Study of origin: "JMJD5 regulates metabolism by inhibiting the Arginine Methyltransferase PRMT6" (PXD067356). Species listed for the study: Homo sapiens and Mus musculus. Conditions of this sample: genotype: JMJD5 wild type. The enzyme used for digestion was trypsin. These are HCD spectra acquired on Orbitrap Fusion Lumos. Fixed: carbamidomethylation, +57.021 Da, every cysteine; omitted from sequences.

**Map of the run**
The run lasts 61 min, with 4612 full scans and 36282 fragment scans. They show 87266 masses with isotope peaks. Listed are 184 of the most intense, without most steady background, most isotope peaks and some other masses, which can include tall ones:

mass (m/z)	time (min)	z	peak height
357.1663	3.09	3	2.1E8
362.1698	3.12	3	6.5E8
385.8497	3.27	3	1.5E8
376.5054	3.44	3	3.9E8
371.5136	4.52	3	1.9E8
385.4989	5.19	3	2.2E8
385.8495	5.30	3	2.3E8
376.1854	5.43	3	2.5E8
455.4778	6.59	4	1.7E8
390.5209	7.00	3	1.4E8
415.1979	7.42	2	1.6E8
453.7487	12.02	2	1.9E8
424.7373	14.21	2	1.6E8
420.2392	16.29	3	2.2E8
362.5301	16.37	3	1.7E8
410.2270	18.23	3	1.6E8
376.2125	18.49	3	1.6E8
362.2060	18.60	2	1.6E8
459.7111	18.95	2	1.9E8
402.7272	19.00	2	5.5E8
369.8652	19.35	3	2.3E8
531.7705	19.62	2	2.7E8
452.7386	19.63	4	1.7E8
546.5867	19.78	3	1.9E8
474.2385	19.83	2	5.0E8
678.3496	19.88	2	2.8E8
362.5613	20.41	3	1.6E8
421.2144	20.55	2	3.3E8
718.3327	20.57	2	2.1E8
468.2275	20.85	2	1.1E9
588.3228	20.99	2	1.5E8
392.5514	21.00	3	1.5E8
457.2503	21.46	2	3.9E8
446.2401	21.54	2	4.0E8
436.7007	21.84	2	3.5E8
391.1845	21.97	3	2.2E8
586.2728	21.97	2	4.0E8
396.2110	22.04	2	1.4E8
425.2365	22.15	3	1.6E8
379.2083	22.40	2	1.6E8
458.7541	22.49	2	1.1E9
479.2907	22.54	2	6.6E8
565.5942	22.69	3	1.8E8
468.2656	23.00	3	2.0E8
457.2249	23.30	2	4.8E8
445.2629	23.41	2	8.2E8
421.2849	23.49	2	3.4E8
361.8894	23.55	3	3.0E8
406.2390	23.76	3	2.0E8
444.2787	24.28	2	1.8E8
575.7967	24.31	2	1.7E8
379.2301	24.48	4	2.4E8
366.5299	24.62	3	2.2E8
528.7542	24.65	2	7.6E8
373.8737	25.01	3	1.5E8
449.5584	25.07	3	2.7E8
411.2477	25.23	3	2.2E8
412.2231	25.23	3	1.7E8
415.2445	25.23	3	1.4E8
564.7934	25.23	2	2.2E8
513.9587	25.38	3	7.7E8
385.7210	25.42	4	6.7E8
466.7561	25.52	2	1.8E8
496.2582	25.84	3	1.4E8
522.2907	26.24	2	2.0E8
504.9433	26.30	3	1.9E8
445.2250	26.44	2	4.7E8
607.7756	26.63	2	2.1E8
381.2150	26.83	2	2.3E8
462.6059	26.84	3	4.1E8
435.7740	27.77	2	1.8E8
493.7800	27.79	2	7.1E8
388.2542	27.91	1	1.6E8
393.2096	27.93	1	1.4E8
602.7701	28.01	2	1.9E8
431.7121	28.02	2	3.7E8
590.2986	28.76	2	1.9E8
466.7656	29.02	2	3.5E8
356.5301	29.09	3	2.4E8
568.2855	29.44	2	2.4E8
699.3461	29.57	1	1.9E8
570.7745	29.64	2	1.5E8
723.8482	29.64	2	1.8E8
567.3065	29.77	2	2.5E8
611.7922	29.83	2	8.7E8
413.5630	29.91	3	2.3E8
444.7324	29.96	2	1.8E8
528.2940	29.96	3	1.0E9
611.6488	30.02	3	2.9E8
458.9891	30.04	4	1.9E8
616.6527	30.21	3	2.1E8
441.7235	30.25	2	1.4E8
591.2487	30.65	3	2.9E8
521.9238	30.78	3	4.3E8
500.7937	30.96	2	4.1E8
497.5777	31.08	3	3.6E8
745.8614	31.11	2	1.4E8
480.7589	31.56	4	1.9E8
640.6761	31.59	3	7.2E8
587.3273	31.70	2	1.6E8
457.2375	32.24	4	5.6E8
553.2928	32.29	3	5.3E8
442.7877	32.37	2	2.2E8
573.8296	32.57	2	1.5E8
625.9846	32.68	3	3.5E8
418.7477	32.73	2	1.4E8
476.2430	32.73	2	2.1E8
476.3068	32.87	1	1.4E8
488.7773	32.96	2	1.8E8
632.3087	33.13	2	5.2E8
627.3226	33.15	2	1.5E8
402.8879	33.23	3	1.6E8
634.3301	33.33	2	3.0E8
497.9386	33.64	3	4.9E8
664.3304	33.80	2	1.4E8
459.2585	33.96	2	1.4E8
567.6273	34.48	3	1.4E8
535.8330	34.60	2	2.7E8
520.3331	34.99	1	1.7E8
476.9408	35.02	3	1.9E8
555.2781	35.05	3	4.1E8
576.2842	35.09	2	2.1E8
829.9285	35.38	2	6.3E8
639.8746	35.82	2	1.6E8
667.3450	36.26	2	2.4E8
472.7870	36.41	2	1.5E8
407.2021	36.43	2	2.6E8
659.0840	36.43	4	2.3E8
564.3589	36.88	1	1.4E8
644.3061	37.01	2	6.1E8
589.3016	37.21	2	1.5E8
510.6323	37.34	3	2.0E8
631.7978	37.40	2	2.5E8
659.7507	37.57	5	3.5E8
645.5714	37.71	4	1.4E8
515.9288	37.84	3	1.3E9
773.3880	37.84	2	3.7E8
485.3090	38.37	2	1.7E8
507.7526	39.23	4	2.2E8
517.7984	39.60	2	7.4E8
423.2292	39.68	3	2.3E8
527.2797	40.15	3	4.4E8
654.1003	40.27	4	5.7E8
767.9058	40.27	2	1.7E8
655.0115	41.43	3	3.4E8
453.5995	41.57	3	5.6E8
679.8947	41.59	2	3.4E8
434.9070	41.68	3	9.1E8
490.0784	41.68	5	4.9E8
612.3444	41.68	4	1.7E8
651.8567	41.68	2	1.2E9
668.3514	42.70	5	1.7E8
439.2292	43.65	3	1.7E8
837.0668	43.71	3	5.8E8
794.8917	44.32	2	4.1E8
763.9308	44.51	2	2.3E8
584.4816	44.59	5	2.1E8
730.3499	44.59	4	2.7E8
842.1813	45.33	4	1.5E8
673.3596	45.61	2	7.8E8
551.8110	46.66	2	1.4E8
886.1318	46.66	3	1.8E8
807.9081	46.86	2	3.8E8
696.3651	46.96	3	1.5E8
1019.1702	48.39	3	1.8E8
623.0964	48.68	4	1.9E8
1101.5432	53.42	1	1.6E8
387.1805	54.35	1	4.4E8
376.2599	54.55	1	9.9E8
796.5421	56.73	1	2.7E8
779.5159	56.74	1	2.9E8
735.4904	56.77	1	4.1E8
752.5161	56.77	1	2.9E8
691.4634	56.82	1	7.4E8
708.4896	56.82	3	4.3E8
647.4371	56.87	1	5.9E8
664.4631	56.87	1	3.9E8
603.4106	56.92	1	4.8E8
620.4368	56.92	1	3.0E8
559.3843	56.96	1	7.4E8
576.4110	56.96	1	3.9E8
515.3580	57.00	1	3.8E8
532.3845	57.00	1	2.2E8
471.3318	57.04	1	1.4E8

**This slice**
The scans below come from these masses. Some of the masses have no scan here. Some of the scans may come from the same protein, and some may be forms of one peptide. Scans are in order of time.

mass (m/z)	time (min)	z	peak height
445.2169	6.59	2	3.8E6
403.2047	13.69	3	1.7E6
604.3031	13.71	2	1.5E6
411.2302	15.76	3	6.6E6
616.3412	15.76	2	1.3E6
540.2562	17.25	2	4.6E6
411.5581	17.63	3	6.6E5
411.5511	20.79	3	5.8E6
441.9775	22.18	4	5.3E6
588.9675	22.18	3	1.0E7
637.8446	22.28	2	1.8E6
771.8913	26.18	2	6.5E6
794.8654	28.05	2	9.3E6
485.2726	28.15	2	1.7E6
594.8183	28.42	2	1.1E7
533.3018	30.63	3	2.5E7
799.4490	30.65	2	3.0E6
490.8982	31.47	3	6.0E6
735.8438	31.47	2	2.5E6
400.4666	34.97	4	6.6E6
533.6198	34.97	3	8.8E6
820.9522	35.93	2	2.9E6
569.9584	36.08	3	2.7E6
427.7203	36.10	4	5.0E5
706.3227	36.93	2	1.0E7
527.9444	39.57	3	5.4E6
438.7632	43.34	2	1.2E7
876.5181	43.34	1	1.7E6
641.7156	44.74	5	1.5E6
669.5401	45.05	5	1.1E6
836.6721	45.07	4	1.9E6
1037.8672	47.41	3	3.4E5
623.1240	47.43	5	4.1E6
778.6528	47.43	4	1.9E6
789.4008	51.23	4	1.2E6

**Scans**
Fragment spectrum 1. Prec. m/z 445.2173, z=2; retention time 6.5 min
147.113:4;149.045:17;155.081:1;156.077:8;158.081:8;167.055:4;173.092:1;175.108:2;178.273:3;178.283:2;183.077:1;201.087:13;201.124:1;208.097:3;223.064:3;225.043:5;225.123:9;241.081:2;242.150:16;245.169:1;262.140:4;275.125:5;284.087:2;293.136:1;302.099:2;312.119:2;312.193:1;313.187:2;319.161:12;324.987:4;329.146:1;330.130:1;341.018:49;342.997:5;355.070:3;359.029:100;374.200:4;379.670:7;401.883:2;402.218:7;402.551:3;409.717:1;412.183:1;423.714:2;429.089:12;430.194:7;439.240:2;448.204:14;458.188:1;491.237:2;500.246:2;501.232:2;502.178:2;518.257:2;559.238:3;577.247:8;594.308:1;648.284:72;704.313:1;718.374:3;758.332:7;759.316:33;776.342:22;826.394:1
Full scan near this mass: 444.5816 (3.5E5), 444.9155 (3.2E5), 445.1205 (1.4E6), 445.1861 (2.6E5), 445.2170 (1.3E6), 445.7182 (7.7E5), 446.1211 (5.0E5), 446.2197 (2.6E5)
First choice: IQAEEGDK (0.99)
Source protein: DNA annealing helicase and endonuclease ZRANB3 (ZRANB3, Q5FWF4)
Assignments:
  147.113 y1
  173.092 int. AE-CO
  183.077 int. AE-H2O
  201.087 int. AE
  225.123 b2-NH3
  242.150 b2
  262.140 y2
  284.087 int. EGD-H2O
  302.099 int. EGD
  312.119 int. AEE-H2O
  313.187 b3
  319.161 y3
  329.146 int. QAE
  330.130 int. AEE
  379.670 y7-H2O++
  430.194 y4-H2O
  448.204 y4
  458.188 int. QAEE
  559.238 y5-H2O
  577.247 y5
  648.284 y6
  758.332 y7-H2O
  759.316 y7-NH3
  776.342 y7

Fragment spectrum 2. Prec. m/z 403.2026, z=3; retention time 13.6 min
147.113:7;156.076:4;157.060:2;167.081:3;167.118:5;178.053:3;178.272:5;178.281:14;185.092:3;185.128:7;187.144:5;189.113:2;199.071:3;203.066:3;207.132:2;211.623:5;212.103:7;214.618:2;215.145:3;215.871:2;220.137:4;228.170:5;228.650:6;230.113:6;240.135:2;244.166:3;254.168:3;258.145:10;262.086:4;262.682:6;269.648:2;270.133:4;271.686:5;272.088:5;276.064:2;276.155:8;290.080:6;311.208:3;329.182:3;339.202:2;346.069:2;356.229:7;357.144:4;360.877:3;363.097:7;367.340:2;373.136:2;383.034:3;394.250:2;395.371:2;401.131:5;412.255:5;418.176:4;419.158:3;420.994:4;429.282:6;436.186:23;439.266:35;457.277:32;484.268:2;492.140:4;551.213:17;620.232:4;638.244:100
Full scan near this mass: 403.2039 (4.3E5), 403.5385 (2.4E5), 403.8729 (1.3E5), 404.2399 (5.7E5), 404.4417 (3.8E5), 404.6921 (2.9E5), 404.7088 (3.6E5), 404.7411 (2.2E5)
First choice: KVQTISDCEK (0.99)
Source protein: DNA annealing helicase and endonuclease ZRANB3 (ZRANB3, Q5FWF4)
Assignments:
  147.113 y1
  203.066 int. SD
  212.103 int. QT-H2O
  220.137 b4-H2O++
  228.170 b2
  230.113 int. QT
  258.145 y2-H2O
  262.086 int. CE-CO
  276.064 int. DC
  276.155 y2
  290.080 int. CE
  329.182 int. VQT
  339.202 b3-NH3
  356.229 b3
  363.097 int. SDC
  418.176 y3-H2O
  419.158 y3-NH3
  429.282 a4
  436.186 y3
  439.266 b4-H2O
  457.277 b4
  492.140 int. SDCE
  551.213 y4
  620.232 y5-H2O
  638.244 y5

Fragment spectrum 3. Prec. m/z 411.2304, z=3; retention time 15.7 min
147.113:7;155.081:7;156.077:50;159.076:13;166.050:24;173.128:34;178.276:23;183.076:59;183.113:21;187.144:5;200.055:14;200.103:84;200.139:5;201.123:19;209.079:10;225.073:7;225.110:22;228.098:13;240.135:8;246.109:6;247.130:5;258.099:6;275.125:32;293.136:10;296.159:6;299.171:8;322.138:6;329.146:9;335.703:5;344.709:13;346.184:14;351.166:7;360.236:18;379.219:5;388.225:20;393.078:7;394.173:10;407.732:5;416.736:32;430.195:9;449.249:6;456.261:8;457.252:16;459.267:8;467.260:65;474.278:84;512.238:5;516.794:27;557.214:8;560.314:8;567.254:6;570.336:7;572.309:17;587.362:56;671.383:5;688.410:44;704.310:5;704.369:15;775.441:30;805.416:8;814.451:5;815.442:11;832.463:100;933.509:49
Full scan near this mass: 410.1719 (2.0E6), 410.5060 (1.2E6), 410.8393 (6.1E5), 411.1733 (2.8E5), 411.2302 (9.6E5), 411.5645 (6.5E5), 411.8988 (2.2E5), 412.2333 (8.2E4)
First choice: AQVTGSTLNGRK (0.99)
Source protein: DNA annealing helicase and endonuclease ZRANB3 (ZRANB3, Q5FWF4)
Assignments:
  147.113 y1
  159.076 int. TG
  173.128 int. VT-CO
  183.076 b2-NH3
  183.113 int. VT-H2O
  200.103 b2
  201.123 int. VT
  228.098 int. TGS-H2O
  246.109 int. TGS
  299.171 b3
  335.703 y6-H2O++
  344.709 y6++
  360.236 y3
  379.219 y7-H2O++
  388.225 y7++
  407.732 y8-H2O++
  416.736 y8++
  457.252 y4-NH3
  467.260 y9++
  474.278 y4
  516.794 y10++
  570.336 y5-NH3
  572.309 y11-NH3++
  587.362 y5
  671.383 y6-NH3
  688.410 y6
  775.441 y7
  814.451 y8-H2O
  815.442 y8-NH3
  832.463 y8
  933.509 y9

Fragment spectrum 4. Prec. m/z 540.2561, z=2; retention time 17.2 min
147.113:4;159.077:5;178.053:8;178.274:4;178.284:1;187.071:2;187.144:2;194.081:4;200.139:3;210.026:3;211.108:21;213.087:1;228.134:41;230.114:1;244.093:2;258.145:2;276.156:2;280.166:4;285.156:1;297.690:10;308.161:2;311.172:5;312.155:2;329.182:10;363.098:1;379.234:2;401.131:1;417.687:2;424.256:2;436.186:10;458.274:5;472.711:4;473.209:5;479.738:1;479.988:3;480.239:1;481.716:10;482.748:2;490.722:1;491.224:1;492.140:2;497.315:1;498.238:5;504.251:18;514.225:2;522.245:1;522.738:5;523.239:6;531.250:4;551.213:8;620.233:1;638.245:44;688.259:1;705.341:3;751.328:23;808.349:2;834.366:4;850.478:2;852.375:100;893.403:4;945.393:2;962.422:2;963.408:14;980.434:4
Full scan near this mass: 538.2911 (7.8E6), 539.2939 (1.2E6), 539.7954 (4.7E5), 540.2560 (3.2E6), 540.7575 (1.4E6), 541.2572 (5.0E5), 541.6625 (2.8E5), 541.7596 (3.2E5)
Against scan 2, this peptide measures about 128.09 Da lighter. Recurring here: that scan's y1, y2, y3, y4 and y5. Shifted by that mass: scan 2's b3 to 228.134 (b2 here), b4 to 329.182 (b3 here).
First choice: VQTISDCEK (0.99)
Source protein: DNA annealing helicase and endonuclease ZRANB3 (ZRANB3, Q5FWF4)
Assignments:
  147.113 y1
  200.139 a2
  211.108 b2-NH3
  228.134 b2
  230.114 int. QT
  258.145 y2-H2O
  276.156 y2
  311.172 b3-H2O
  312.155 b3-NH3
  329.182 b3
  363.098 int. SDC
  417.687 y7-H2O++
  424.256 b4-H2O
  436.186 y3
  481.716 y8-H2O++
  490.722 y8++
  491.224 y8++ isotope
  492.140 int. SDCE
  531.250 precursor-H2O++
  551.213 y4
  620.233 y5-H2O
  638.245 y5
  751.328 y6
  834.366 y7-H2O
  852.375 y7
  962.422 y8-H2O
  963.408 y8-NH3
  980.434 y8

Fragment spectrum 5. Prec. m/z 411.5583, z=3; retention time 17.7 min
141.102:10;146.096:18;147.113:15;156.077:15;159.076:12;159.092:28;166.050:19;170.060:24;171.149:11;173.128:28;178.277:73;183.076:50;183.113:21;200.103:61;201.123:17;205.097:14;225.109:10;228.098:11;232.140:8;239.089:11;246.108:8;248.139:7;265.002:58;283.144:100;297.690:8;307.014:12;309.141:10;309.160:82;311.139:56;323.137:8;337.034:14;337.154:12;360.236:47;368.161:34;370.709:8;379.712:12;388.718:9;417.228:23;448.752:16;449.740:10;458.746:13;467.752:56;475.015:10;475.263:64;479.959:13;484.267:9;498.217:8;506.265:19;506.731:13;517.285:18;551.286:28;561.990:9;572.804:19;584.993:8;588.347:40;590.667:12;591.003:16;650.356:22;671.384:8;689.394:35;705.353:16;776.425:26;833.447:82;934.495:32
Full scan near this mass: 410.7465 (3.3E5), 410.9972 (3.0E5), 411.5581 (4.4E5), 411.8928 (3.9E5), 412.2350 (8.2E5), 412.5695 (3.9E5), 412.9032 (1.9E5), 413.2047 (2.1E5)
Relative to scan 3, this peptide measures about 0.98 Da heavier. Shared peaks include scan 3's b2, y1 and y3. Moved by the same mass, divided by the ion's charge: that scan's y4 to 475.263, y5 to 588.347, y6 to 689.394, y7 to 776.425, y7++ to 388.718.
First choice: AQVTGSTLN[Deamidated]GRK (0.99)
Source protein: DNA annealing helicase and endonuclease ZRANB3 (ZRANB3, Q5FWF4)
Assignments:
  147.113 y1
  183.076 b2-NH3
  200.103 b2
  228.098 int. TGS-H2O
  246.108 int. TGS
  360.236 y3
  379.712 y7-H2O++
  388.718 y7++
  417.228 y8++
  458.746 y9-H2O++
  467.752 y9++
  475.263 y4
  517.285 y10++
  572.804 y11-NH3++
  588.347 y5
  671.384 y6-H2O
  689.394 y6
  776.425 y7
  833.447 y8
  934.495 y9

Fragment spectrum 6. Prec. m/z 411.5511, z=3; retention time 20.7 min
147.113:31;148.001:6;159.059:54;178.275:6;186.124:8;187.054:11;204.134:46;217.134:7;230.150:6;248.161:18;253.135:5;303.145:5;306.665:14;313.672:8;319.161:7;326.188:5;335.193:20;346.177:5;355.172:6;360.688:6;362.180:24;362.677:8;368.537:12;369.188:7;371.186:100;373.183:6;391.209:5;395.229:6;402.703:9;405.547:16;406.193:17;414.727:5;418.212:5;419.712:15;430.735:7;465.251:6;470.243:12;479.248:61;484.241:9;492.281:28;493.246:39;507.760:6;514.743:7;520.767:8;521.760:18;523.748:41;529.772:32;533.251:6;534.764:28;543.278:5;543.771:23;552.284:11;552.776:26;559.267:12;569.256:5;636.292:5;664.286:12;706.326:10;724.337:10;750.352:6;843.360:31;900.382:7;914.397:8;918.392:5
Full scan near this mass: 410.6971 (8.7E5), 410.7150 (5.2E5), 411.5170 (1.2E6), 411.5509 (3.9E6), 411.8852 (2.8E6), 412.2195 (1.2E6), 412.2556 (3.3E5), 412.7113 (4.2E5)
First choice: ESRPRDPFTK (0.99)
Source protein: DNA annealing helicase and endonuclease ZRANB3 (ZRANB3, Q5FWF4)
Assignments:
  147.113 y1
  230.150 y2-H2O
  248.161 y2
  313.672 b5++
  346.177 int. PFT
  355.172 b3-H2O
  362.180 b6-H2O++
  362.677 b6-NH3++
  368.537 y9+++
  369.188 int. PRD
  371.186 b6++
  373.183 b3
  395.229 y3
  405.547 precursor-H2O+++
  419.712 b7++
  430.735 y7++
  484.241 b8-H2O++
  492.281 y4
  493.246 b8++
  534.764 b9-H2O++
  543.771 b9++
  724.337 b6-NH3

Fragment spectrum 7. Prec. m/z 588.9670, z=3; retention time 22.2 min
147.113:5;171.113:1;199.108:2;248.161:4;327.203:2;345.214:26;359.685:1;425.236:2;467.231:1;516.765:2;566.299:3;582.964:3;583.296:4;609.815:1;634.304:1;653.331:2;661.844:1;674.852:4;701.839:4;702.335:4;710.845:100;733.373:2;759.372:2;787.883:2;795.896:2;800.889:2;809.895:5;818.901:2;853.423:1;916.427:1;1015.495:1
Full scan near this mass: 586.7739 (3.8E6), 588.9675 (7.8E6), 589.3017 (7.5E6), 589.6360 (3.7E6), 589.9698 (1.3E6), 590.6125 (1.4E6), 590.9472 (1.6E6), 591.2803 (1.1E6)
First choice: RFREENTVVSSDPTK (0.99)
Source protein: DNA annealing helicase and endonuclease ZRANB3 (ZRANB3, Q5FWF4)
Assignments:
  147.113 y1
  171.113 int. PT-CO
  199.108 int. PT
  248.161 y2
  327.203 y3-H2O
  345.214 y3
  359.685 b5++
  467.231 b7++
  516.765 b8++
  566.299 b9++
  582.964 precursor-H2O+++
  583.296 precursor-NH3+++
  609.815 b10++
  634.304 y6
  653.331 b11++
  701.839 b12-H2O++
  702.335 b12-NH3++
  710.845 b12++
  733.373 y7
  759.372 b13++
  795.896 y14-H2O++
  800.889 b14-H2O++
  809.895 b14++
  916.427 b7-NH3
  1015.495 b8-NH3

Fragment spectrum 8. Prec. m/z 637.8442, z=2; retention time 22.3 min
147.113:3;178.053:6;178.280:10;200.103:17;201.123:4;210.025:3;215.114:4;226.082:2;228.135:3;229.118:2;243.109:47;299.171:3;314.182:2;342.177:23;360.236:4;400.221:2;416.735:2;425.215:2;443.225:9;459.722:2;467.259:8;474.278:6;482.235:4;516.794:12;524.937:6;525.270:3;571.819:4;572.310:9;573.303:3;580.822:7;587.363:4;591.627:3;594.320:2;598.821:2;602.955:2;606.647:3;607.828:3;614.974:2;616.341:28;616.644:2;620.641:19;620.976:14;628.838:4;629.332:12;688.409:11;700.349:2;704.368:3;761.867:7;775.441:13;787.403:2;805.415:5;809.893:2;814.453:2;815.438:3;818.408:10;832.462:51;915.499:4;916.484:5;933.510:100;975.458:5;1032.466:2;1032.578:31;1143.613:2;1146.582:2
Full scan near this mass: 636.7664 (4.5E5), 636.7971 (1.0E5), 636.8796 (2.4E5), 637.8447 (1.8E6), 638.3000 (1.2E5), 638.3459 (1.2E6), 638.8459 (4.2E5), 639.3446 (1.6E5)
Against scan 3, the neutral mass is about 43.00 Da heavier. Shared peaks include scan 3's y5, y6, y7, y8, y8++, y9, y9++ and y10++. Shifted by that mass: that scan's b2 to 243.109, b3 to 342.177.
First choice: [Carbamyl]-AQVTGSTLNGRK (0.85)
Source protein: DNA annealing helicase and endonuclease ZRANB3 (ZRANB3, Q5FWF4)
Assignments:
  147.113 y1
  201.123 int. VT
  215.114 a2
  226.082 b2-NH3
  228.135 int. QV
  243.109 b2
  314.182 a3
  342.177 b3
  360.236 y3
  416.735 y8++
  425.215 b4-H2O
  443.225 b4
  467.259 y9++
  474.278 y4
  482.235 b5-H2O
  516.794 y10++
  571.819 y11-H2O++
  572.310 y11-NH3++
  580.822 y11++
  587.363 y5
  628.838 precursor-H2O++
  629.332 precursor-NH3++
  688.409 y6
  775.441 y7
  814.453 y8-H2O
  815.438 y8-NH3
  832.462 y8
  915.499 y9-H2O
  916.484 y9-NH3
  933.510 y9
  1032.578 y10
  1143.613 y11-NH3

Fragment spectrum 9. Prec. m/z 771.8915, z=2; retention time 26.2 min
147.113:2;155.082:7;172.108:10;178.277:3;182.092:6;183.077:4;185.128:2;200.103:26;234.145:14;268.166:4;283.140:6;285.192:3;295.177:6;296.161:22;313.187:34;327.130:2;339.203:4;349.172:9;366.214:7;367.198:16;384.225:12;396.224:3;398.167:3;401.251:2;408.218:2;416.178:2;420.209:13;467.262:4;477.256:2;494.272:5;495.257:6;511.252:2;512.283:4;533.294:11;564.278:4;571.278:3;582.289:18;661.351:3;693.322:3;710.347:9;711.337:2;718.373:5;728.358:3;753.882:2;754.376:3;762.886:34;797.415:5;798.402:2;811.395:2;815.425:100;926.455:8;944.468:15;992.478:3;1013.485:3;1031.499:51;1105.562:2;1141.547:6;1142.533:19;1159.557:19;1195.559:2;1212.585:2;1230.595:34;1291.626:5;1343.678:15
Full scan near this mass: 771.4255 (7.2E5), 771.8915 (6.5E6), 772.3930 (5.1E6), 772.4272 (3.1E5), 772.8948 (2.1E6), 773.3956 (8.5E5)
First choice: QALAQSEPGQLADSK (0.99)
Source protein: DNA annealing helicase and endonuclease ZRANB3 (ZRANB3, Q5FWF4)
Assignments:
  147.113 y1
  155.082 int. PG
  172.108 a2
  182.092 b2-H2O
  183.077 b2-NH3
  185.128 int. AL
  200.103 b2
  234.145 y2
  283.140 int. PGQ
  285.192 a3
  295.177 b3-H2O
  296.161 b3-NH3
  313.187 b3
  349.172 y3
  366.214 b4-H2O
  367.198 b4-NH3
  384.225 b4
  396.224 int. PGQL
  408.218 y8++
  416.178 int. AQSE
  420.209 y4
  467.262 int. PGQLA
  494.272 b5-H2O
  495.257 b5-NH3
  512.283 b5
  533.294 y5
  571.278 y11-H2O++
  582.289 b6-NH3
  661.351 y6
  710.347 b7-H2O
  711.337 b7-NH3
  718.373 y7
  728.358 b7
  762.886 precursor-H2O++
  797.415 y8-H2O
  798.402 y8-NH3
  815.425 y8
  926.455 y9-H2O
  944.468 y9
  992.478 b10-H2O
  1013.485 y10-H2O
  1031.499 y10
  1105.562 b11-H2O
  1141.547 y11-H2O
  1142.533 y11-NH3
  1159.557 y11
  1212.585 y12-H2O
  1230.595 y12
  1291.626 b13-H2O
  1343.678 y13

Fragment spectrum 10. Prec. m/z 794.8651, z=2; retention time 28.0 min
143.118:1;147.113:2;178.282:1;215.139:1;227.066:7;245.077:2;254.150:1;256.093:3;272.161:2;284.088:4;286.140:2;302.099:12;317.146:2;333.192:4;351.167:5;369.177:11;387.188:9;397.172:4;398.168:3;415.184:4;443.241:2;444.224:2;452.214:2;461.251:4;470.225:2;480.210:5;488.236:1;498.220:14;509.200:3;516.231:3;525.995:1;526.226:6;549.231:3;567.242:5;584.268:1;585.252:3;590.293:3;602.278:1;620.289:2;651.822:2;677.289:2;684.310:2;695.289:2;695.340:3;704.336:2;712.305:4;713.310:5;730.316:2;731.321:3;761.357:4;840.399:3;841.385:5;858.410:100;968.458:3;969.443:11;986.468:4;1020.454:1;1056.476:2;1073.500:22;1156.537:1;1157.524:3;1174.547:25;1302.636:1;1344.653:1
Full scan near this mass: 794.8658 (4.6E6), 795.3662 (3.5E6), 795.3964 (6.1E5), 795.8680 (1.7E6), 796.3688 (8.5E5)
First choice: EDGLTSQPGNEQWK (0.99)
Source protein: DNA annealing helicase and endonuclease ZRANB3 (ZRANB3, Q5FWF4)
Assignments:
  147.113 y1
  215.139 int. LT
  227.066 b2-H2O
  245.077 b2
  254.150 int. GLT-H2O
  272.161 int. GLT
  284.088 b3-H2O
  286.140 int. DGL
  302.099 b3
  317.146 int. TSQ
  333.192 y2
  387.188 a4
  397.172 b4-H2O
  398.168 int. PGNE
  415.184 b4
  443.241 y3-H2O
  444.224 y3-NH3
  461.251 y3
  488.236 a5
  498.220 b5-H2O
  516.231 b5
  526.226 int. PGNEQ
  585.252 b6-H2O
  590.293 y4
  704.336 y5
  712.305 int. PGNEQW
  713.310 b7-H2O
  731.321 b7
  761.357 y6
  840.399 y7-H2O
  841.385 y7-NH3
  858.410 y7
  968.458 y8-H2O
  969.443 y8-NH3
  986.468 y8
  1056.476 y9-NH3
  1073.500 y9
  1156.537 y10-H2O
  1157.524 y10-NH3
  1174.547 y10
  1344.653 y12

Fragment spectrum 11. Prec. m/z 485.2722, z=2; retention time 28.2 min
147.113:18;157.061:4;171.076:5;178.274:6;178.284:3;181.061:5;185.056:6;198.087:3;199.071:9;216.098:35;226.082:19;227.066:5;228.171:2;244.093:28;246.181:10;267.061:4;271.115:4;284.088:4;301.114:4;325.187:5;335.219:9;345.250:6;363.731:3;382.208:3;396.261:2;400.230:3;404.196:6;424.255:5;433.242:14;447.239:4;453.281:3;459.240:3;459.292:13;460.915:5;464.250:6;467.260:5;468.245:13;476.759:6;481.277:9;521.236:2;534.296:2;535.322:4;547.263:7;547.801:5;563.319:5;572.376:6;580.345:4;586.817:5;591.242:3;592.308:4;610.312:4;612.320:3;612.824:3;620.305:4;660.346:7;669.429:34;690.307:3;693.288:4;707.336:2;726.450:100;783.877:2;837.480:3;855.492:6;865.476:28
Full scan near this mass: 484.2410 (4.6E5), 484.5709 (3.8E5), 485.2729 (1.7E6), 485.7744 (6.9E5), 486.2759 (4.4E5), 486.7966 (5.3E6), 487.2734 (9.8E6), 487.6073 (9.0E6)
First choice: NEGPLNVVK (0.99)
Source protein: Zinc finger transcription factor Trps1 (TRPS1, Q9UHF7)
Assignments:
  147.113 y1
  216.098 a2
  226.082 b2-H2O
  227.066 b2-NH3
  228.171 y2-H2O
  244.093 b2
  246.181 y2
  284.088 b3-NH3
  301.114 b3
  325.187 int. PLN
  335.219 y6++
  345.250 y3
  363.731 y7++
  382.208 int. GPLN
  424.255 int. PLNV
  459.292 y4
  476.759 precursor-NH3++
  572.376 y5
  669.429 y6
  707.336 b7-NH3
  726.450 y7
  837.480 y8-H2O
  855.492 y8

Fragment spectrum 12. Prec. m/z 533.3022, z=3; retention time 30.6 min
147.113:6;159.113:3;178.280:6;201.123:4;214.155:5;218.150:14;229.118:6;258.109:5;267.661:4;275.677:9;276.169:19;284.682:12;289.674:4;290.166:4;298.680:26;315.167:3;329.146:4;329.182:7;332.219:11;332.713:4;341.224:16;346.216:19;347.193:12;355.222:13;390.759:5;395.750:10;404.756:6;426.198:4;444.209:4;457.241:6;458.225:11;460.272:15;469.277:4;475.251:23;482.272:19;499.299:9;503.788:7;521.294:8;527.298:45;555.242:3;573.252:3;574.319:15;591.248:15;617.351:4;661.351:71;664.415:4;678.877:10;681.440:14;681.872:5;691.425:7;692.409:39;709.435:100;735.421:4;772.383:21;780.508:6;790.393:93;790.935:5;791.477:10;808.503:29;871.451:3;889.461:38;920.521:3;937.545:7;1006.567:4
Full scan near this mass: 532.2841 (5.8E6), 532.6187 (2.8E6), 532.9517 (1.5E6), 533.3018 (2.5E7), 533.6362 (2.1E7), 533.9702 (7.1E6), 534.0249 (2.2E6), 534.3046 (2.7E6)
First choice: QIRTPLVESVQEAK (0.99)
Source protein: DNA annealing helicase and endonuclease ZRANB3 (ZRANB3, Q5FWF4)
Assignments:
  147.113 y1
  201.123 y2-NH3
  214.155 a2
  218.150 y2
  229.118 int. VE
  258.109 int. QE
  289.674 b5-H2O++
  290.166 b5-NH3++
  298.680 b5++
  315.167 int. SVQ
  329.146 int. QEA
  329.182 y3-H2O
  346.216 b6-H2O++
  347.193 y3
  355.222 b6++
  395.750 b7-H2O++
  404.756 b7++
  444.209 int. ESVQ
  457.241 y4-H2O
  458.225 y4-NH3
  460.272 b8-H2O++
  469.277 b8++
  475.251 y4
  482.272 b4-NH3
  499.299 b4
  503.788 b9-H2O++
  527.298 precursor-H2O+++
  574.319 y5
  617.351 b11-H2O++
  661.351 y6
  678.877 y12++
  681.440 a6
  681.872 b12-H2O++
  691.425 b6-H2O
  692.409 b6-NH3
  709.435 b6
  735.421 y13++
  772.383 y7-H2O
  780.508 a7
  790.393 y7
  791.477 b7-NH3
  808.503 b7
  871.451 y8-H2O
  889.461 y8
  920.521 b8-NH3
  937.545 b8
  1006.567 b9-H2O

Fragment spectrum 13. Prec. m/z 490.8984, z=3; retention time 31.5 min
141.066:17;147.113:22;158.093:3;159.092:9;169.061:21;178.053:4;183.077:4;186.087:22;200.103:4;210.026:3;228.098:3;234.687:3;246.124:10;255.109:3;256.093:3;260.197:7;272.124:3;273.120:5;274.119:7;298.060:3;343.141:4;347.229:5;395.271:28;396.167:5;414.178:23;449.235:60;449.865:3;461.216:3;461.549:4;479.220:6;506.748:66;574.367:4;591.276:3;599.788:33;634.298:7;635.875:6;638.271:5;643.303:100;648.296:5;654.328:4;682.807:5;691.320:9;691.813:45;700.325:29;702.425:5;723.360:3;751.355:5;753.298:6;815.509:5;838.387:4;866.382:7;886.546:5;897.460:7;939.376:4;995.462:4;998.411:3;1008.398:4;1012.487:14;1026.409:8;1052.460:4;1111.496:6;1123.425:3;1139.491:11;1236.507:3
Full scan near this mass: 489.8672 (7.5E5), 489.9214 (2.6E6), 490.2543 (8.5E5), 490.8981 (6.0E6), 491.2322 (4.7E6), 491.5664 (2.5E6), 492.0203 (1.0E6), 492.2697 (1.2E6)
First choice: ANSWDSRFCSLK (0.99)
Source protein: DNA annealing helicase and endonuclease ZRANB3 (ZRANB3, Q5FWF4)
Assignments:
  147.113 y1
  158.093 a2
  159.092 immonium W
  169.061 b2-NH3
  186.087 b2
  246.124 int. SW-CO
  255.109 b3-H2O
  256.093 b3-NH3
  260.197 y2
  273.120 b3
  274.119 int. SW
  347.229 y3
  449.235 y7++
  506.748 y8++
  591.276 y9-NH3++
  599.788 y9++
  634.298 y10-H2O++
  643.303 y10++
  654.328 y5
  691.320 y11-H2O++
  691.813 y11-NH3++
  700.325 y11++
  897.460 y7
  995.462 y8-NH3
  1012.487 y8

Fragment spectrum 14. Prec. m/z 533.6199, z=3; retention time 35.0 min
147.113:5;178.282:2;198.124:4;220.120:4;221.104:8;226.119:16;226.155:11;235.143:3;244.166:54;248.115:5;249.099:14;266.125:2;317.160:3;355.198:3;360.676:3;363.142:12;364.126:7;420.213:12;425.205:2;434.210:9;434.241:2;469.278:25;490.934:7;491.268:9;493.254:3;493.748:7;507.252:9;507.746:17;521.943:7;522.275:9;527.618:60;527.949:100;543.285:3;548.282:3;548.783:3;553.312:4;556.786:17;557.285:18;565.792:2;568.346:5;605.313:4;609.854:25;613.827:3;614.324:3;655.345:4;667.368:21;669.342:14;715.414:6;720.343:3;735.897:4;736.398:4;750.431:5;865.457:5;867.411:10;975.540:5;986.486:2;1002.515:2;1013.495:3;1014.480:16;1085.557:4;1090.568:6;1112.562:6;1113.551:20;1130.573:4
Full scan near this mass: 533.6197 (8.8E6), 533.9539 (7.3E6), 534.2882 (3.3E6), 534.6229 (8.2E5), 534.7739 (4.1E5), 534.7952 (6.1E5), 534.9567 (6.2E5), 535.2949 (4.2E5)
First choice: QHDIRSFFVPQPK (0.99)
Source protein: DNA annealing helicase and endonuclease ZRANB3 (ZRANB3, Q5FWF4)
Assignments:
  147.113 y1
  198.124 int. PQ-CO
  226.119 int. PQ
  226.155 y2-H2O
  235.143 y4++
  244.166 y2
  248.115 b2-H2O
  249.099 b2-NH3
  266.125 b2
  317.160 b5-NH3++
  355.198 y3-NH3
  360.676 b6-NH3++
  363.142 b3-H2O
  364.126 b3-NH3
  434.210 b7-NH3++
  469.278 y4
  490.934 y12+++
  491.268 int. FFVP
  507.252 b8-H2O++
  507.746 b8-NH3++
  522.275 int. HDIR
  527.618 precursor-H2O+++
  527.949 precursor-NH3+++
  553.312 y9++
  556.786 b9-H2O++
  557.285 b9-H2O++ isotope
  565.792 b9++
  568.346 y5
  605.313 b10-H2O++
  609.854 y10++
  614.324 b10++
  667.368 y11++
  669.342 b11-H2O++
  715.414 y6
  720.343 b6-NH3
  735.897 y12++
  736.398 y12++ isotope
  867.411 b7-NH3
  1013.495 b8-H2O
  1014.480 b8-NH3
  1112.562 b9-H2O
  1113.551 b9-NH3
  1130.573 b9

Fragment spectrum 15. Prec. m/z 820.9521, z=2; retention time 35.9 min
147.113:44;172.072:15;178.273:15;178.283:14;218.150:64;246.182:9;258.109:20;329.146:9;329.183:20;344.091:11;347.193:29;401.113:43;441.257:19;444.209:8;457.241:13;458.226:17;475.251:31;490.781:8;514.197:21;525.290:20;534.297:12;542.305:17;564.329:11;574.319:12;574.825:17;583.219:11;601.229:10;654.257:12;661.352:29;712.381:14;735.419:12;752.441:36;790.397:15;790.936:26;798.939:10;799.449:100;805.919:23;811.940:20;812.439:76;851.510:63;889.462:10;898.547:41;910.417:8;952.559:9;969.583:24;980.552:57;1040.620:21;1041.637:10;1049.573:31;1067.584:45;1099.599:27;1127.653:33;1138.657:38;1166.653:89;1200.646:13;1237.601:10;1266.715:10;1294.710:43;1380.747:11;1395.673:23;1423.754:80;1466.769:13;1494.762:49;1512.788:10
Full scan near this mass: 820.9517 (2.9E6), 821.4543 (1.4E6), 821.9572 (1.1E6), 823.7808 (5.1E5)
Against scan 12, this peptide measures about 43.00 Da heavier. Shared peaks include scan 12's y2, y3, y4, y5, y6, y7, y8 and y13++. Shifted by that mass, divided by the ion's charge: scan 12's b4 to 542.305, b6 to 752.441, b7 to 851.510, b8 to 980.552, b8++ to 490.781.
First choice: [Carbamyl]-QIRTPLVESVQEAK (0.90)
Source protein: DNA annealing helicase and endonuclease ZRANB3 (ZRANB3, Q5FWF4)
Assignments:
  147.113 y1
  172.072 b1
  218.150 y2
  258.109 int. QE
  329.146 int. QEA
  329.183 y3-H2O
  347.193 y3
  441.257 b3
  444.209 int. ESVQ
  457.241 y4-H2O
  458.226 y4-NH3
  475.251 y4
  490.781 b8++
  525.290 b9-H2O++
  534.297 b9++
  542.305 b4
  574.319 y5
  574.825 b10-H2O++
  661.352 y6
  712.381 b12++
  735.419 y13++
  752.441 b6
  790.397 y7
  811.940 precursor-H2O++
  812.439 precursor-NH3++
  851.510 b7
  889.462 y8
  952.559 a8
  980.552 b8
  1049.573 b9-H2O
  1067.584 b9
  1099.599 y10
  1138.657 a10
  1166.653 b10
  1200.646 y11
  1266.715 a11
  1294.710 b11
  1423.754 b12

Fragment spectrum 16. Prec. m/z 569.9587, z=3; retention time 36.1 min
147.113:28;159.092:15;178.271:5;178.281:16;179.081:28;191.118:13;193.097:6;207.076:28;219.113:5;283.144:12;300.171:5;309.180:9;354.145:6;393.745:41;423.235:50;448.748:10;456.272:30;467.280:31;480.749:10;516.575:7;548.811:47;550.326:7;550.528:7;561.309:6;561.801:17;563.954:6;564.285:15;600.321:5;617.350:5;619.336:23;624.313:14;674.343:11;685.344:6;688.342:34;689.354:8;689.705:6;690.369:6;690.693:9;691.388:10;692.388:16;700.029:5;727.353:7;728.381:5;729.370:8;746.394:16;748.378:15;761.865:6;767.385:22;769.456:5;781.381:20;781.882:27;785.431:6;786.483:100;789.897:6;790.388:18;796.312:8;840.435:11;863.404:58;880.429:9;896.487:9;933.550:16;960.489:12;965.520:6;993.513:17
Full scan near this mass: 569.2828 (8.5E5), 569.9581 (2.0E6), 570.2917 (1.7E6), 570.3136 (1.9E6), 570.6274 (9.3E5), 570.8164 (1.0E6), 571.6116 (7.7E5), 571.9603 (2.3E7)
First choice: RWIYEDVERQWK (0.99)
Source protein: Calumenin (CALU, O43852)
Assignments:
  147.113 y1
  159.092 immonium W
  300.171 int. WI
  309.180 y4++
  423.235 y6++
  456.272 b3
  480.749 y7++
  563.954 precursor-H2O+++
  564.285 precursor-NH3+++
  600.321 y4-NH3
  617.350 y4
  619.336 b4
  624.313 b9++
  674.343 y10-H2O++
  688.342 b10++
  728.381 y5-H2O
  729.370 y5-NH3
  746.394 y5
  748.378 b5
  767.385 y11-H2O++
  781.381 b11++
  781.882 b11++ isotope
  863.404 b6
  960.489 y7

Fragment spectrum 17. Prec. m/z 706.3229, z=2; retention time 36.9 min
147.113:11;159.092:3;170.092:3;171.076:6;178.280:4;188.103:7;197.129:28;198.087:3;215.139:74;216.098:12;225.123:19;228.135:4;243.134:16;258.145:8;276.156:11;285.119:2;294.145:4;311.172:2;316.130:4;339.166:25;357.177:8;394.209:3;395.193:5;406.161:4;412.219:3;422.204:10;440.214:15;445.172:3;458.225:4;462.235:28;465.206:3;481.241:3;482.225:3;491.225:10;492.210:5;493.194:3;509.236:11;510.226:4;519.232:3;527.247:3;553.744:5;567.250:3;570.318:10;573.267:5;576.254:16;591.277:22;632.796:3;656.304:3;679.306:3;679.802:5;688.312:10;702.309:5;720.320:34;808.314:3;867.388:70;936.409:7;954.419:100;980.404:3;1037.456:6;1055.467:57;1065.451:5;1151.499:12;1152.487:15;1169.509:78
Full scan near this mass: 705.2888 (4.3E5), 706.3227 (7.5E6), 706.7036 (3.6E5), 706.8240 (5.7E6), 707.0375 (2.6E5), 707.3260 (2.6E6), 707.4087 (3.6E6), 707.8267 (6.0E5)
First choice: ELNTSFEEWEK (0.99)
Source protein: DNA annealing helicase and endonuclease ZRANB3 (ZRANB3, Q5FWF4)
Assignments:
  147.113 y1
  159.092 immonium W
  188.103 int. NT-CO
  198.087 int. NT-H2O
  215.139 a2
  216.098 int. NT
  225.123 b2-H2O
  228.135 int. LN
  243.134 b2
  258.145 y2-H2O
  276.156 y2
  316.130 int. EW
  339.166 b3-H2O
  357.177 b3
  406.161 int. FEE
  440.214 b4-H2O
  445.172 int. EEW
  458.225 b4
  462.235 y3
  493.194 int. SFEE
  519.232 y8-H2O++
  527.247 b5-H2O
  573.267 y4-H2O
  576.254 y9-H2O++
  591.277 y4
  632.796 y10-H2O++
  702.309 y5-H2O
  720.320 y5
  867.388 y6
  936.409 y7-H2O
  954.419 y7
  1037.456 y8-H2O
  1055.467 y8
  1151.499 y9-H2O
  1152.487 y9-NH3
  1169.509 y9

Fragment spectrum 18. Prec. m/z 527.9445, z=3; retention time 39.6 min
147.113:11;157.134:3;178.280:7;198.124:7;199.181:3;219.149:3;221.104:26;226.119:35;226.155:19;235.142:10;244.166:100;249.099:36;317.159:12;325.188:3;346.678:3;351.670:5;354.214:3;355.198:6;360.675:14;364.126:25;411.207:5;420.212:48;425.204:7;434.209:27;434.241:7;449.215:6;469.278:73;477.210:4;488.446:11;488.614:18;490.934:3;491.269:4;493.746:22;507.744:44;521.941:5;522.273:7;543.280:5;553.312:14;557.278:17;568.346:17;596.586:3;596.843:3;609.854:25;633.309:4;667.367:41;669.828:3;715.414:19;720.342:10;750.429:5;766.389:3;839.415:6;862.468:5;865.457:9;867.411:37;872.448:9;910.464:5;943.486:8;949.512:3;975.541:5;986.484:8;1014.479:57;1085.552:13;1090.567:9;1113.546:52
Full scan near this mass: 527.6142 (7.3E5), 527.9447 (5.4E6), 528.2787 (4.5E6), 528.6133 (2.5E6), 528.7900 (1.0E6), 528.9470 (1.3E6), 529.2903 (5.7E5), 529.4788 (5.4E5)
Relative to scan 14, the neutral mass is about 17.03 Da lighter. Recurring here: scan 14's y4, y4++, y5, y6, y9++, y10++, y11++ and y12+++. Moved by the same mass, divided by the ion's charge: scan 14's b2 to 249.099, b9 to 1113.546, b9++ to 557.278.
First choice: [Gln->pyro-Glu]-QHDIRSFFVPQPK (0.99)
Source protein: DNA annealing helicase and endonuclease ZRANB3 (ZRANB3, Q5FWF4)
Assignments:
  147.113 y1
  198.124 int. PQ-CO
  221.104 a2
  226.119 int. PQ
  226.155 y2-H2O
  235.142 y4++
  244.166 y2
  249.099 b2
  317.159 b5++
  325.188 int. VPQ
  351.670 b6-H2O++
  354.214 y3-H2O
  355.198 y3-NH3
  360.675 b6++
  364.126 b3
  425.204 b7-H2O++
  434.209 b7++
  449.215 a4
  469.278 y4
  477.210 b4
  490.934 y12+++
  491.269 int. FFVP
  507.744 b8++
  521.941 precursor-H2O+++
  522.273 precursor-NH3+++
  553.312 y9++
  557.278 b9++
  568.346 y5
  609.854 y10++
  633.309 b5
  667.367 y11++
  669.828 b11++
  715.414 y6
  720.342 b6
  839.415 a7
  867.411 b7
  949.512 y8
  986.484 a8
  1014.479 b8
  1085.552 a9
  1113.546 b9

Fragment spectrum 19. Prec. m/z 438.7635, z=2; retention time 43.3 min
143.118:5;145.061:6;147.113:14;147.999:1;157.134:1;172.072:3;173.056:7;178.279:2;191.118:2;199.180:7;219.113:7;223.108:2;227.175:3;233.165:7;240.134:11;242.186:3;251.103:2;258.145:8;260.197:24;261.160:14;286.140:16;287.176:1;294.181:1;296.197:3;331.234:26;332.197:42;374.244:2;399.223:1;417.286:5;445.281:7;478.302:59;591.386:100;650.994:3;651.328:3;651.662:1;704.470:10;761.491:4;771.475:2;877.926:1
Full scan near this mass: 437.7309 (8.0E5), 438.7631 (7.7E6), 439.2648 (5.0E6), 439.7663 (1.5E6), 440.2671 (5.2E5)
First choice: DGIIFALK (0.99)
Source protein: DNA annealing helicase and endonuclease ZRANB3 (ZRANB3, Q5FWF4)
Assignments:
  145.061 a2
  147.113 y1
  173.056 b2
  191.118 int. FA-CO
  199.180 int. II-CO
  219.113 int. FA
  227.175 int. II
  233.165 int. IF-CO
  242.186 y2-H2O
  258.145 a3
  260.197 y2
  261.160 int. IF
  286.140 b3
  296.197 y5++
  331.234 y3
  332.197 int. IFA
  374.244 int. IIF
  399.223 b4
  445.281 int. IIFA
  478.302 y4
  591.386 y5
  704.470 y6
  761.491 y7

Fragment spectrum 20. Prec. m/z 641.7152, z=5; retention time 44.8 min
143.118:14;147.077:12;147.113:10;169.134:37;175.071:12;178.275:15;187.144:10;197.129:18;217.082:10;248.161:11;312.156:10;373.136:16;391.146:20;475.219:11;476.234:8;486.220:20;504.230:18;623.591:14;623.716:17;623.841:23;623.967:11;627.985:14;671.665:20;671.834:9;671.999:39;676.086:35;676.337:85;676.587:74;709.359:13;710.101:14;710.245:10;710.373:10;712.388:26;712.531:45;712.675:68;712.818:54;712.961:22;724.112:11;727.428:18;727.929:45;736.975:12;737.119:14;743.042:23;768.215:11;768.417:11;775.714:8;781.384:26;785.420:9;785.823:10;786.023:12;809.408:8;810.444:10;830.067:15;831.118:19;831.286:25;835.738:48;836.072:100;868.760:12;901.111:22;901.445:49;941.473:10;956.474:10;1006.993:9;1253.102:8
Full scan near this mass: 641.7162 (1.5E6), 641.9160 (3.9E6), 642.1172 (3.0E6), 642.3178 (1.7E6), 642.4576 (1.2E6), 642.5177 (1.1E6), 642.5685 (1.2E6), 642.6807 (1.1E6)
First choice: SSDTLPVYDTLMFCASRNTDRIHIYTK (0.90)
Source protein: DNA annealing helicase and endonuclease ZRANB3 (ZRANB3, Q5FWF4)
Assignments:
  147.077 a2
  147.113 y1
  175.071 b2
  248.161 y2
  373.136 b4-H2O
  391.146 b4
  475.219 int. PVYD
  476.234 a5
  486.220 b5-H2O
  504.230 b5
  627.985 y15+++
  671.665 y16+++
  671.999 y16+++ isotope
  709.359 y17+++
  743.042 y18+++
  781.384 y19+++
  835.738 y20+++
  836.072 y20+++ isotope
  868.760 y21+++
  901.111 y22+++
  901.445 y22+++ isotope
  941.473 y15++
  1006.993 y16++
  1253.102 y20++

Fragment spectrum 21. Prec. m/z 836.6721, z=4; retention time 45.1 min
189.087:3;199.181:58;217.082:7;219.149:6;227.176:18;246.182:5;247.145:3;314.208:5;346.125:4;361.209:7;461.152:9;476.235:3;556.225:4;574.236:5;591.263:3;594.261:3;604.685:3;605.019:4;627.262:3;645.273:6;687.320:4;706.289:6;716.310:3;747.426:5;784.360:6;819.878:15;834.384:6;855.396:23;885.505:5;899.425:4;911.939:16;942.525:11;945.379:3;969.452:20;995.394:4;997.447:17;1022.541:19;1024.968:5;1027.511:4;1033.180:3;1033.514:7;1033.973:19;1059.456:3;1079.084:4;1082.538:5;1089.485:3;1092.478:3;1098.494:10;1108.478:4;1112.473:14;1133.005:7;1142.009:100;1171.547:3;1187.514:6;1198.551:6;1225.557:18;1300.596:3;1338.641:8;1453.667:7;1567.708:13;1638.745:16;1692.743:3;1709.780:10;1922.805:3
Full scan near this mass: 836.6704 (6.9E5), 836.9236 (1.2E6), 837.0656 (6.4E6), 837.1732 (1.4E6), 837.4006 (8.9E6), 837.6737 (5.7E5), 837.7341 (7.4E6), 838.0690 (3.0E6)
First choice: VFETEHGVCQLCNVNAQELFLRLRDAPK (0.90)
Source protein: DNA annealing helicase and endonuclease ZRANB3 (ZRANB3, Q5FWF4)
Assignments:
  219.149 a2
  247.145 b2
  594.261 b10++
  885.505 y15++
  899.425 b8
  942.525 y16++
  1022.541 y17++
  1033.180 y26+++
  1033.514 y26+++ isotope
  1059.456 b9
  1079.084 y18++
  1187.514 b10
  1300.596 b11

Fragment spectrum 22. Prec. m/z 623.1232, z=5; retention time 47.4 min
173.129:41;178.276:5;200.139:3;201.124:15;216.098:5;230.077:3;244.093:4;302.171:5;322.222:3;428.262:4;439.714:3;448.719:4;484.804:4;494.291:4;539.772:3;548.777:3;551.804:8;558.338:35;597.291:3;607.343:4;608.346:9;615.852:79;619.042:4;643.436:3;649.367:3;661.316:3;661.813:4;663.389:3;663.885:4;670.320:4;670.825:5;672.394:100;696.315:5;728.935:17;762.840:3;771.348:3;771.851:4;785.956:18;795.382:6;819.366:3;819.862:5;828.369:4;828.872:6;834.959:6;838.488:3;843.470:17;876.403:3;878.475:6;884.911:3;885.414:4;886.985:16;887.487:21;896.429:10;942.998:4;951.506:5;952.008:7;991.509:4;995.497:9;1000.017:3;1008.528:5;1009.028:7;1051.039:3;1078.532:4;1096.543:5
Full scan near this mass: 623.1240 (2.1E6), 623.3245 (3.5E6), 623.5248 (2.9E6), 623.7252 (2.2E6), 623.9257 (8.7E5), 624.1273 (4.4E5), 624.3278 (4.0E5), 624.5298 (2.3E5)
First choice: SLTPHISCVTNESDNLLDFLPDRLRAK (0.99)
Source protein: DNA annealing helicase and endonuclease ZRANB3 (ZRANB3, Q5FWF4)
Assignments:
  173.129 a2
  200.139 y2-H2O
  201.124 b2
  216.098 int. TN
  230.077 int. DN
  244.093 int. NE
  302.171 b3
  322.222 y5++
  428.262 y7++
  439.714 b8-H2O++
  448.719 b8++
  484.804 y8++
  539.772 b10-H2O++
  548.777 b10++
  558.338 y9++
  597.291 b11-NH3++
  607.343 y10-NH3++
  615.852 y10++
  643.436 y5
  649.367 b6
  661.316 b12-H2O++
  661.813 b12-H2O++ isotope
  663.389 y11-H2O++
  663.885 y11-NH3++
  670.320 b12++
  670.825 b12++ isotope
  672.394 y11++
  728.935 y12++
  762.840 b14-NH3++
  771.348 b14++
  771.851 b14++ isotope
  785.956 y13++
  819.366 b15-H2O++
  819.862 b15-NH3++
  828.369 b15++
  828.872 b15++ isotope
  834.959 y14-NH3++
  838.488 y7-NH3
  843.470 y14++
  876.403 b16-NH3++
  878.475 y15-NH3++
  884.911 b16++
  885.414 b16++ isotope
  886.985 y15++
  887.487 y15++ isotope
  896.429 b8
  942.998 y16-NH3++
  951.506 y16++
  952.008 y16++ isotope
  995.497 b9
  1000.017 y17-NH3++
  1008.528 y17++
  1009.028 y17++ isotope
  1078.532 b10-H2O
  1096.543 b10

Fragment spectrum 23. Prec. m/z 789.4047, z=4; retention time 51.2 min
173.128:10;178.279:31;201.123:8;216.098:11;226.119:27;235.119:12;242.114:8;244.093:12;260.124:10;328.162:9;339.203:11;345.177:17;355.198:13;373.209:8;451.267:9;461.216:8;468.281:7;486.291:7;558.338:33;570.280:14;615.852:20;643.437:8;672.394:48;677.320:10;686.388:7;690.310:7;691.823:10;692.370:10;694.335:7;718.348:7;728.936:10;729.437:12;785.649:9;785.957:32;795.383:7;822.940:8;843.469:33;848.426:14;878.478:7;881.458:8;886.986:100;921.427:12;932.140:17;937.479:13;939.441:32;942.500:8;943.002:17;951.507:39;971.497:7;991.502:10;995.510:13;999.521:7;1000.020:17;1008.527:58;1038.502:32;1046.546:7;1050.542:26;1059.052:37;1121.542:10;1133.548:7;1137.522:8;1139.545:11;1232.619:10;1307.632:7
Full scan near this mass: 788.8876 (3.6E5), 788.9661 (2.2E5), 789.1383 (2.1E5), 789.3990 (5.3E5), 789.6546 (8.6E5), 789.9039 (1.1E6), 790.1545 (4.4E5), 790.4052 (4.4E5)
Against scan 22, the neutral mass is about 43.01 Da heavier. Shared peaks include scan 22's y10++, y11++, y12++, y13++, y14++, y15++, y16++ and y17++. Shifted by that mass: that scan's b3 to 345.177, b6 to 692.370, b8 to 939.441, b9 to 1038.502, b10 to 1139.545.
First choice: [Carbamyl]-SLTPHISCVTNESDNLLDFLPDRLRAK (0.85)
Source protein: DNA annealing helicase and endonuclease ZRANB3 (ZRANB3, Q5FWF4)
Assignments:
  201.123 y2-NH3
  216.098 int. TN
  226.119 b2-H2O
  235.119 int. PH
  244.093 int. NE
  345.177 b3
  461.216 b8-H2O++
  486.291 y12+++
  558.338 y9++
  570.280 b10++
  615.852 y10++
  643.437 y5
  672.394 y11++
  691.823 b12++
  692.370 b6
  694.335 int. PHISCV
  728.936 y12++
  729.437 y12++ isotope
  785.957 y13++
  843.469 y14++
  878.478 y15-NH3++
  886.986 y15++
  921.427 b8-H2O
  937.479 y24+++
  939.441 b8
  942.500 y16-H2O++
  943.002 y16-NH3++
  951.507 y16++
  999.521 y17-H2O++
  1000.020 y17-NH3++
  1008.527 y17++
  1038.502 b9
  1050.542 y18-NH3++
  1059.052 y18++
  1121.542 b10-H2O
  1139.545 b10

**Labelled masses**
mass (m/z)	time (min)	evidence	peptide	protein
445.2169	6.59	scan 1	IQAEEGDK	ZRANB3
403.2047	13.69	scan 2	KVQTISDCEK	ZRANB3
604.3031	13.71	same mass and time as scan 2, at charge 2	KVQTISDCEK	ZRANB3
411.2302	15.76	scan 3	AQVTGSTLNGRK	ZRANB3
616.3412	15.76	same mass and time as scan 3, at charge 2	AQVTGSTLNGRK	ZRANB3
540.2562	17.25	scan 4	VQTISDCEK	ZRANB3
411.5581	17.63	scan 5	AQVTGSTLN[Deamidated]GRK	ZRANB3
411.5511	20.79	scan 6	ESRPRDPFTK	ZRANB3
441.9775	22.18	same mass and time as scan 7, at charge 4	RFREENTVVSSDPTK	ZRANB3
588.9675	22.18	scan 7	RFREENTVVSSDPTK	ZRANB3
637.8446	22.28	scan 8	[Carbamyl]-AQVTGSTLNGRK	ZRANB3
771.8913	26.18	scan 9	QALAQSEPGQLADSK	ZRANB3
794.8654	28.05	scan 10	EDGLTSQPGNEQWK	ZRANB3
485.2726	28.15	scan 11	NEGPLNVVK	TRPS1
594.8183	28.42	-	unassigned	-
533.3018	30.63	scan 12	QIRTPLVESVQEAK	ZRANB3
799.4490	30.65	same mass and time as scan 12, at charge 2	QIRTPLVESVQEAK	ZRANB3
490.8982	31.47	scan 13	ANSWDSRFCSLK	ZRANB3
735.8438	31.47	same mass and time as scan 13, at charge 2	ANSWDSRFCSLK	ZRANB3
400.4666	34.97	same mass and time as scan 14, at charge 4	QHDIRSFFVPQPK	ZRANB3
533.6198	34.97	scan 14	QHDIRSFFVPQPK	ZRANB3
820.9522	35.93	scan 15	[Carbamyl]-QIRTPLVESVQEAK	ZRANB3
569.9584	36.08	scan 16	RWIYEDVERQWK	CALU
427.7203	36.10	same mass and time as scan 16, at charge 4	RWIYEDVERQWK	CALU
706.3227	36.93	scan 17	ELNTSFEEWEK	ZRANB3
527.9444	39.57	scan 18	[Gln->pyro-Glu]-QHDIRSFFVPQPK	ZRANB3
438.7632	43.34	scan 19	DGIIFALK	ZRANB3
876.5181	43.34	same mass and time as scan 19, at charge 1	DGIIFALK	ZRANB3
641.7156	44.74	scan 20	SSDTLPVYDTLMFCASRNTDRIHIYTK	ZRANB3
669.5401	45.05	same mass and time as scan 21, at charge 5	VFETEHGVCQLCNVNAQELFLRLRDAPK	ZRANB3
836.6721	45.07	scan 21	VFETEHGVCQLCNVNAQELFLRLRDAPK	ZRANB3
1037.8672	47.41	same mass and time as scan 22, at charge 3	SLTPHISCVTNESDNLLDFLPDRLRAK	ZRANB3
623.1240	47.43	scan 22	SLTPHISCVTNESDNLLDFLPDRLRAK	ZRANB3
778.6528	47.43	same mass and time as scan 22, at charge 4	SLTPHISCVTNESDNLLDFLPDRLRAK	ZRANB3
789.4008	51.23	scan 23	[Carbamyl]-SLTPHISCVTNESDNLLDFLPDRLRAK	ZRANB3

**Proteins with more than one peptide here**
- Scans 1, 2, 3, 4, 5, 6, 7, 8, 9, 10, 12, 13, 14, 15, 17, 18, 19, 20, 21, 22 and 23: 16 peptides of DNA annealing helicase and endonuclease ZRANB3 (ZRANB3, Q5FWF4). These scans cover residues 10-36, 43-50, 284-294, 463-474, 477-484, 519-531, 544-558, 599-612, 677-701, 710-750, 860-869, 928-939 and 957-984 of its 1079 residues.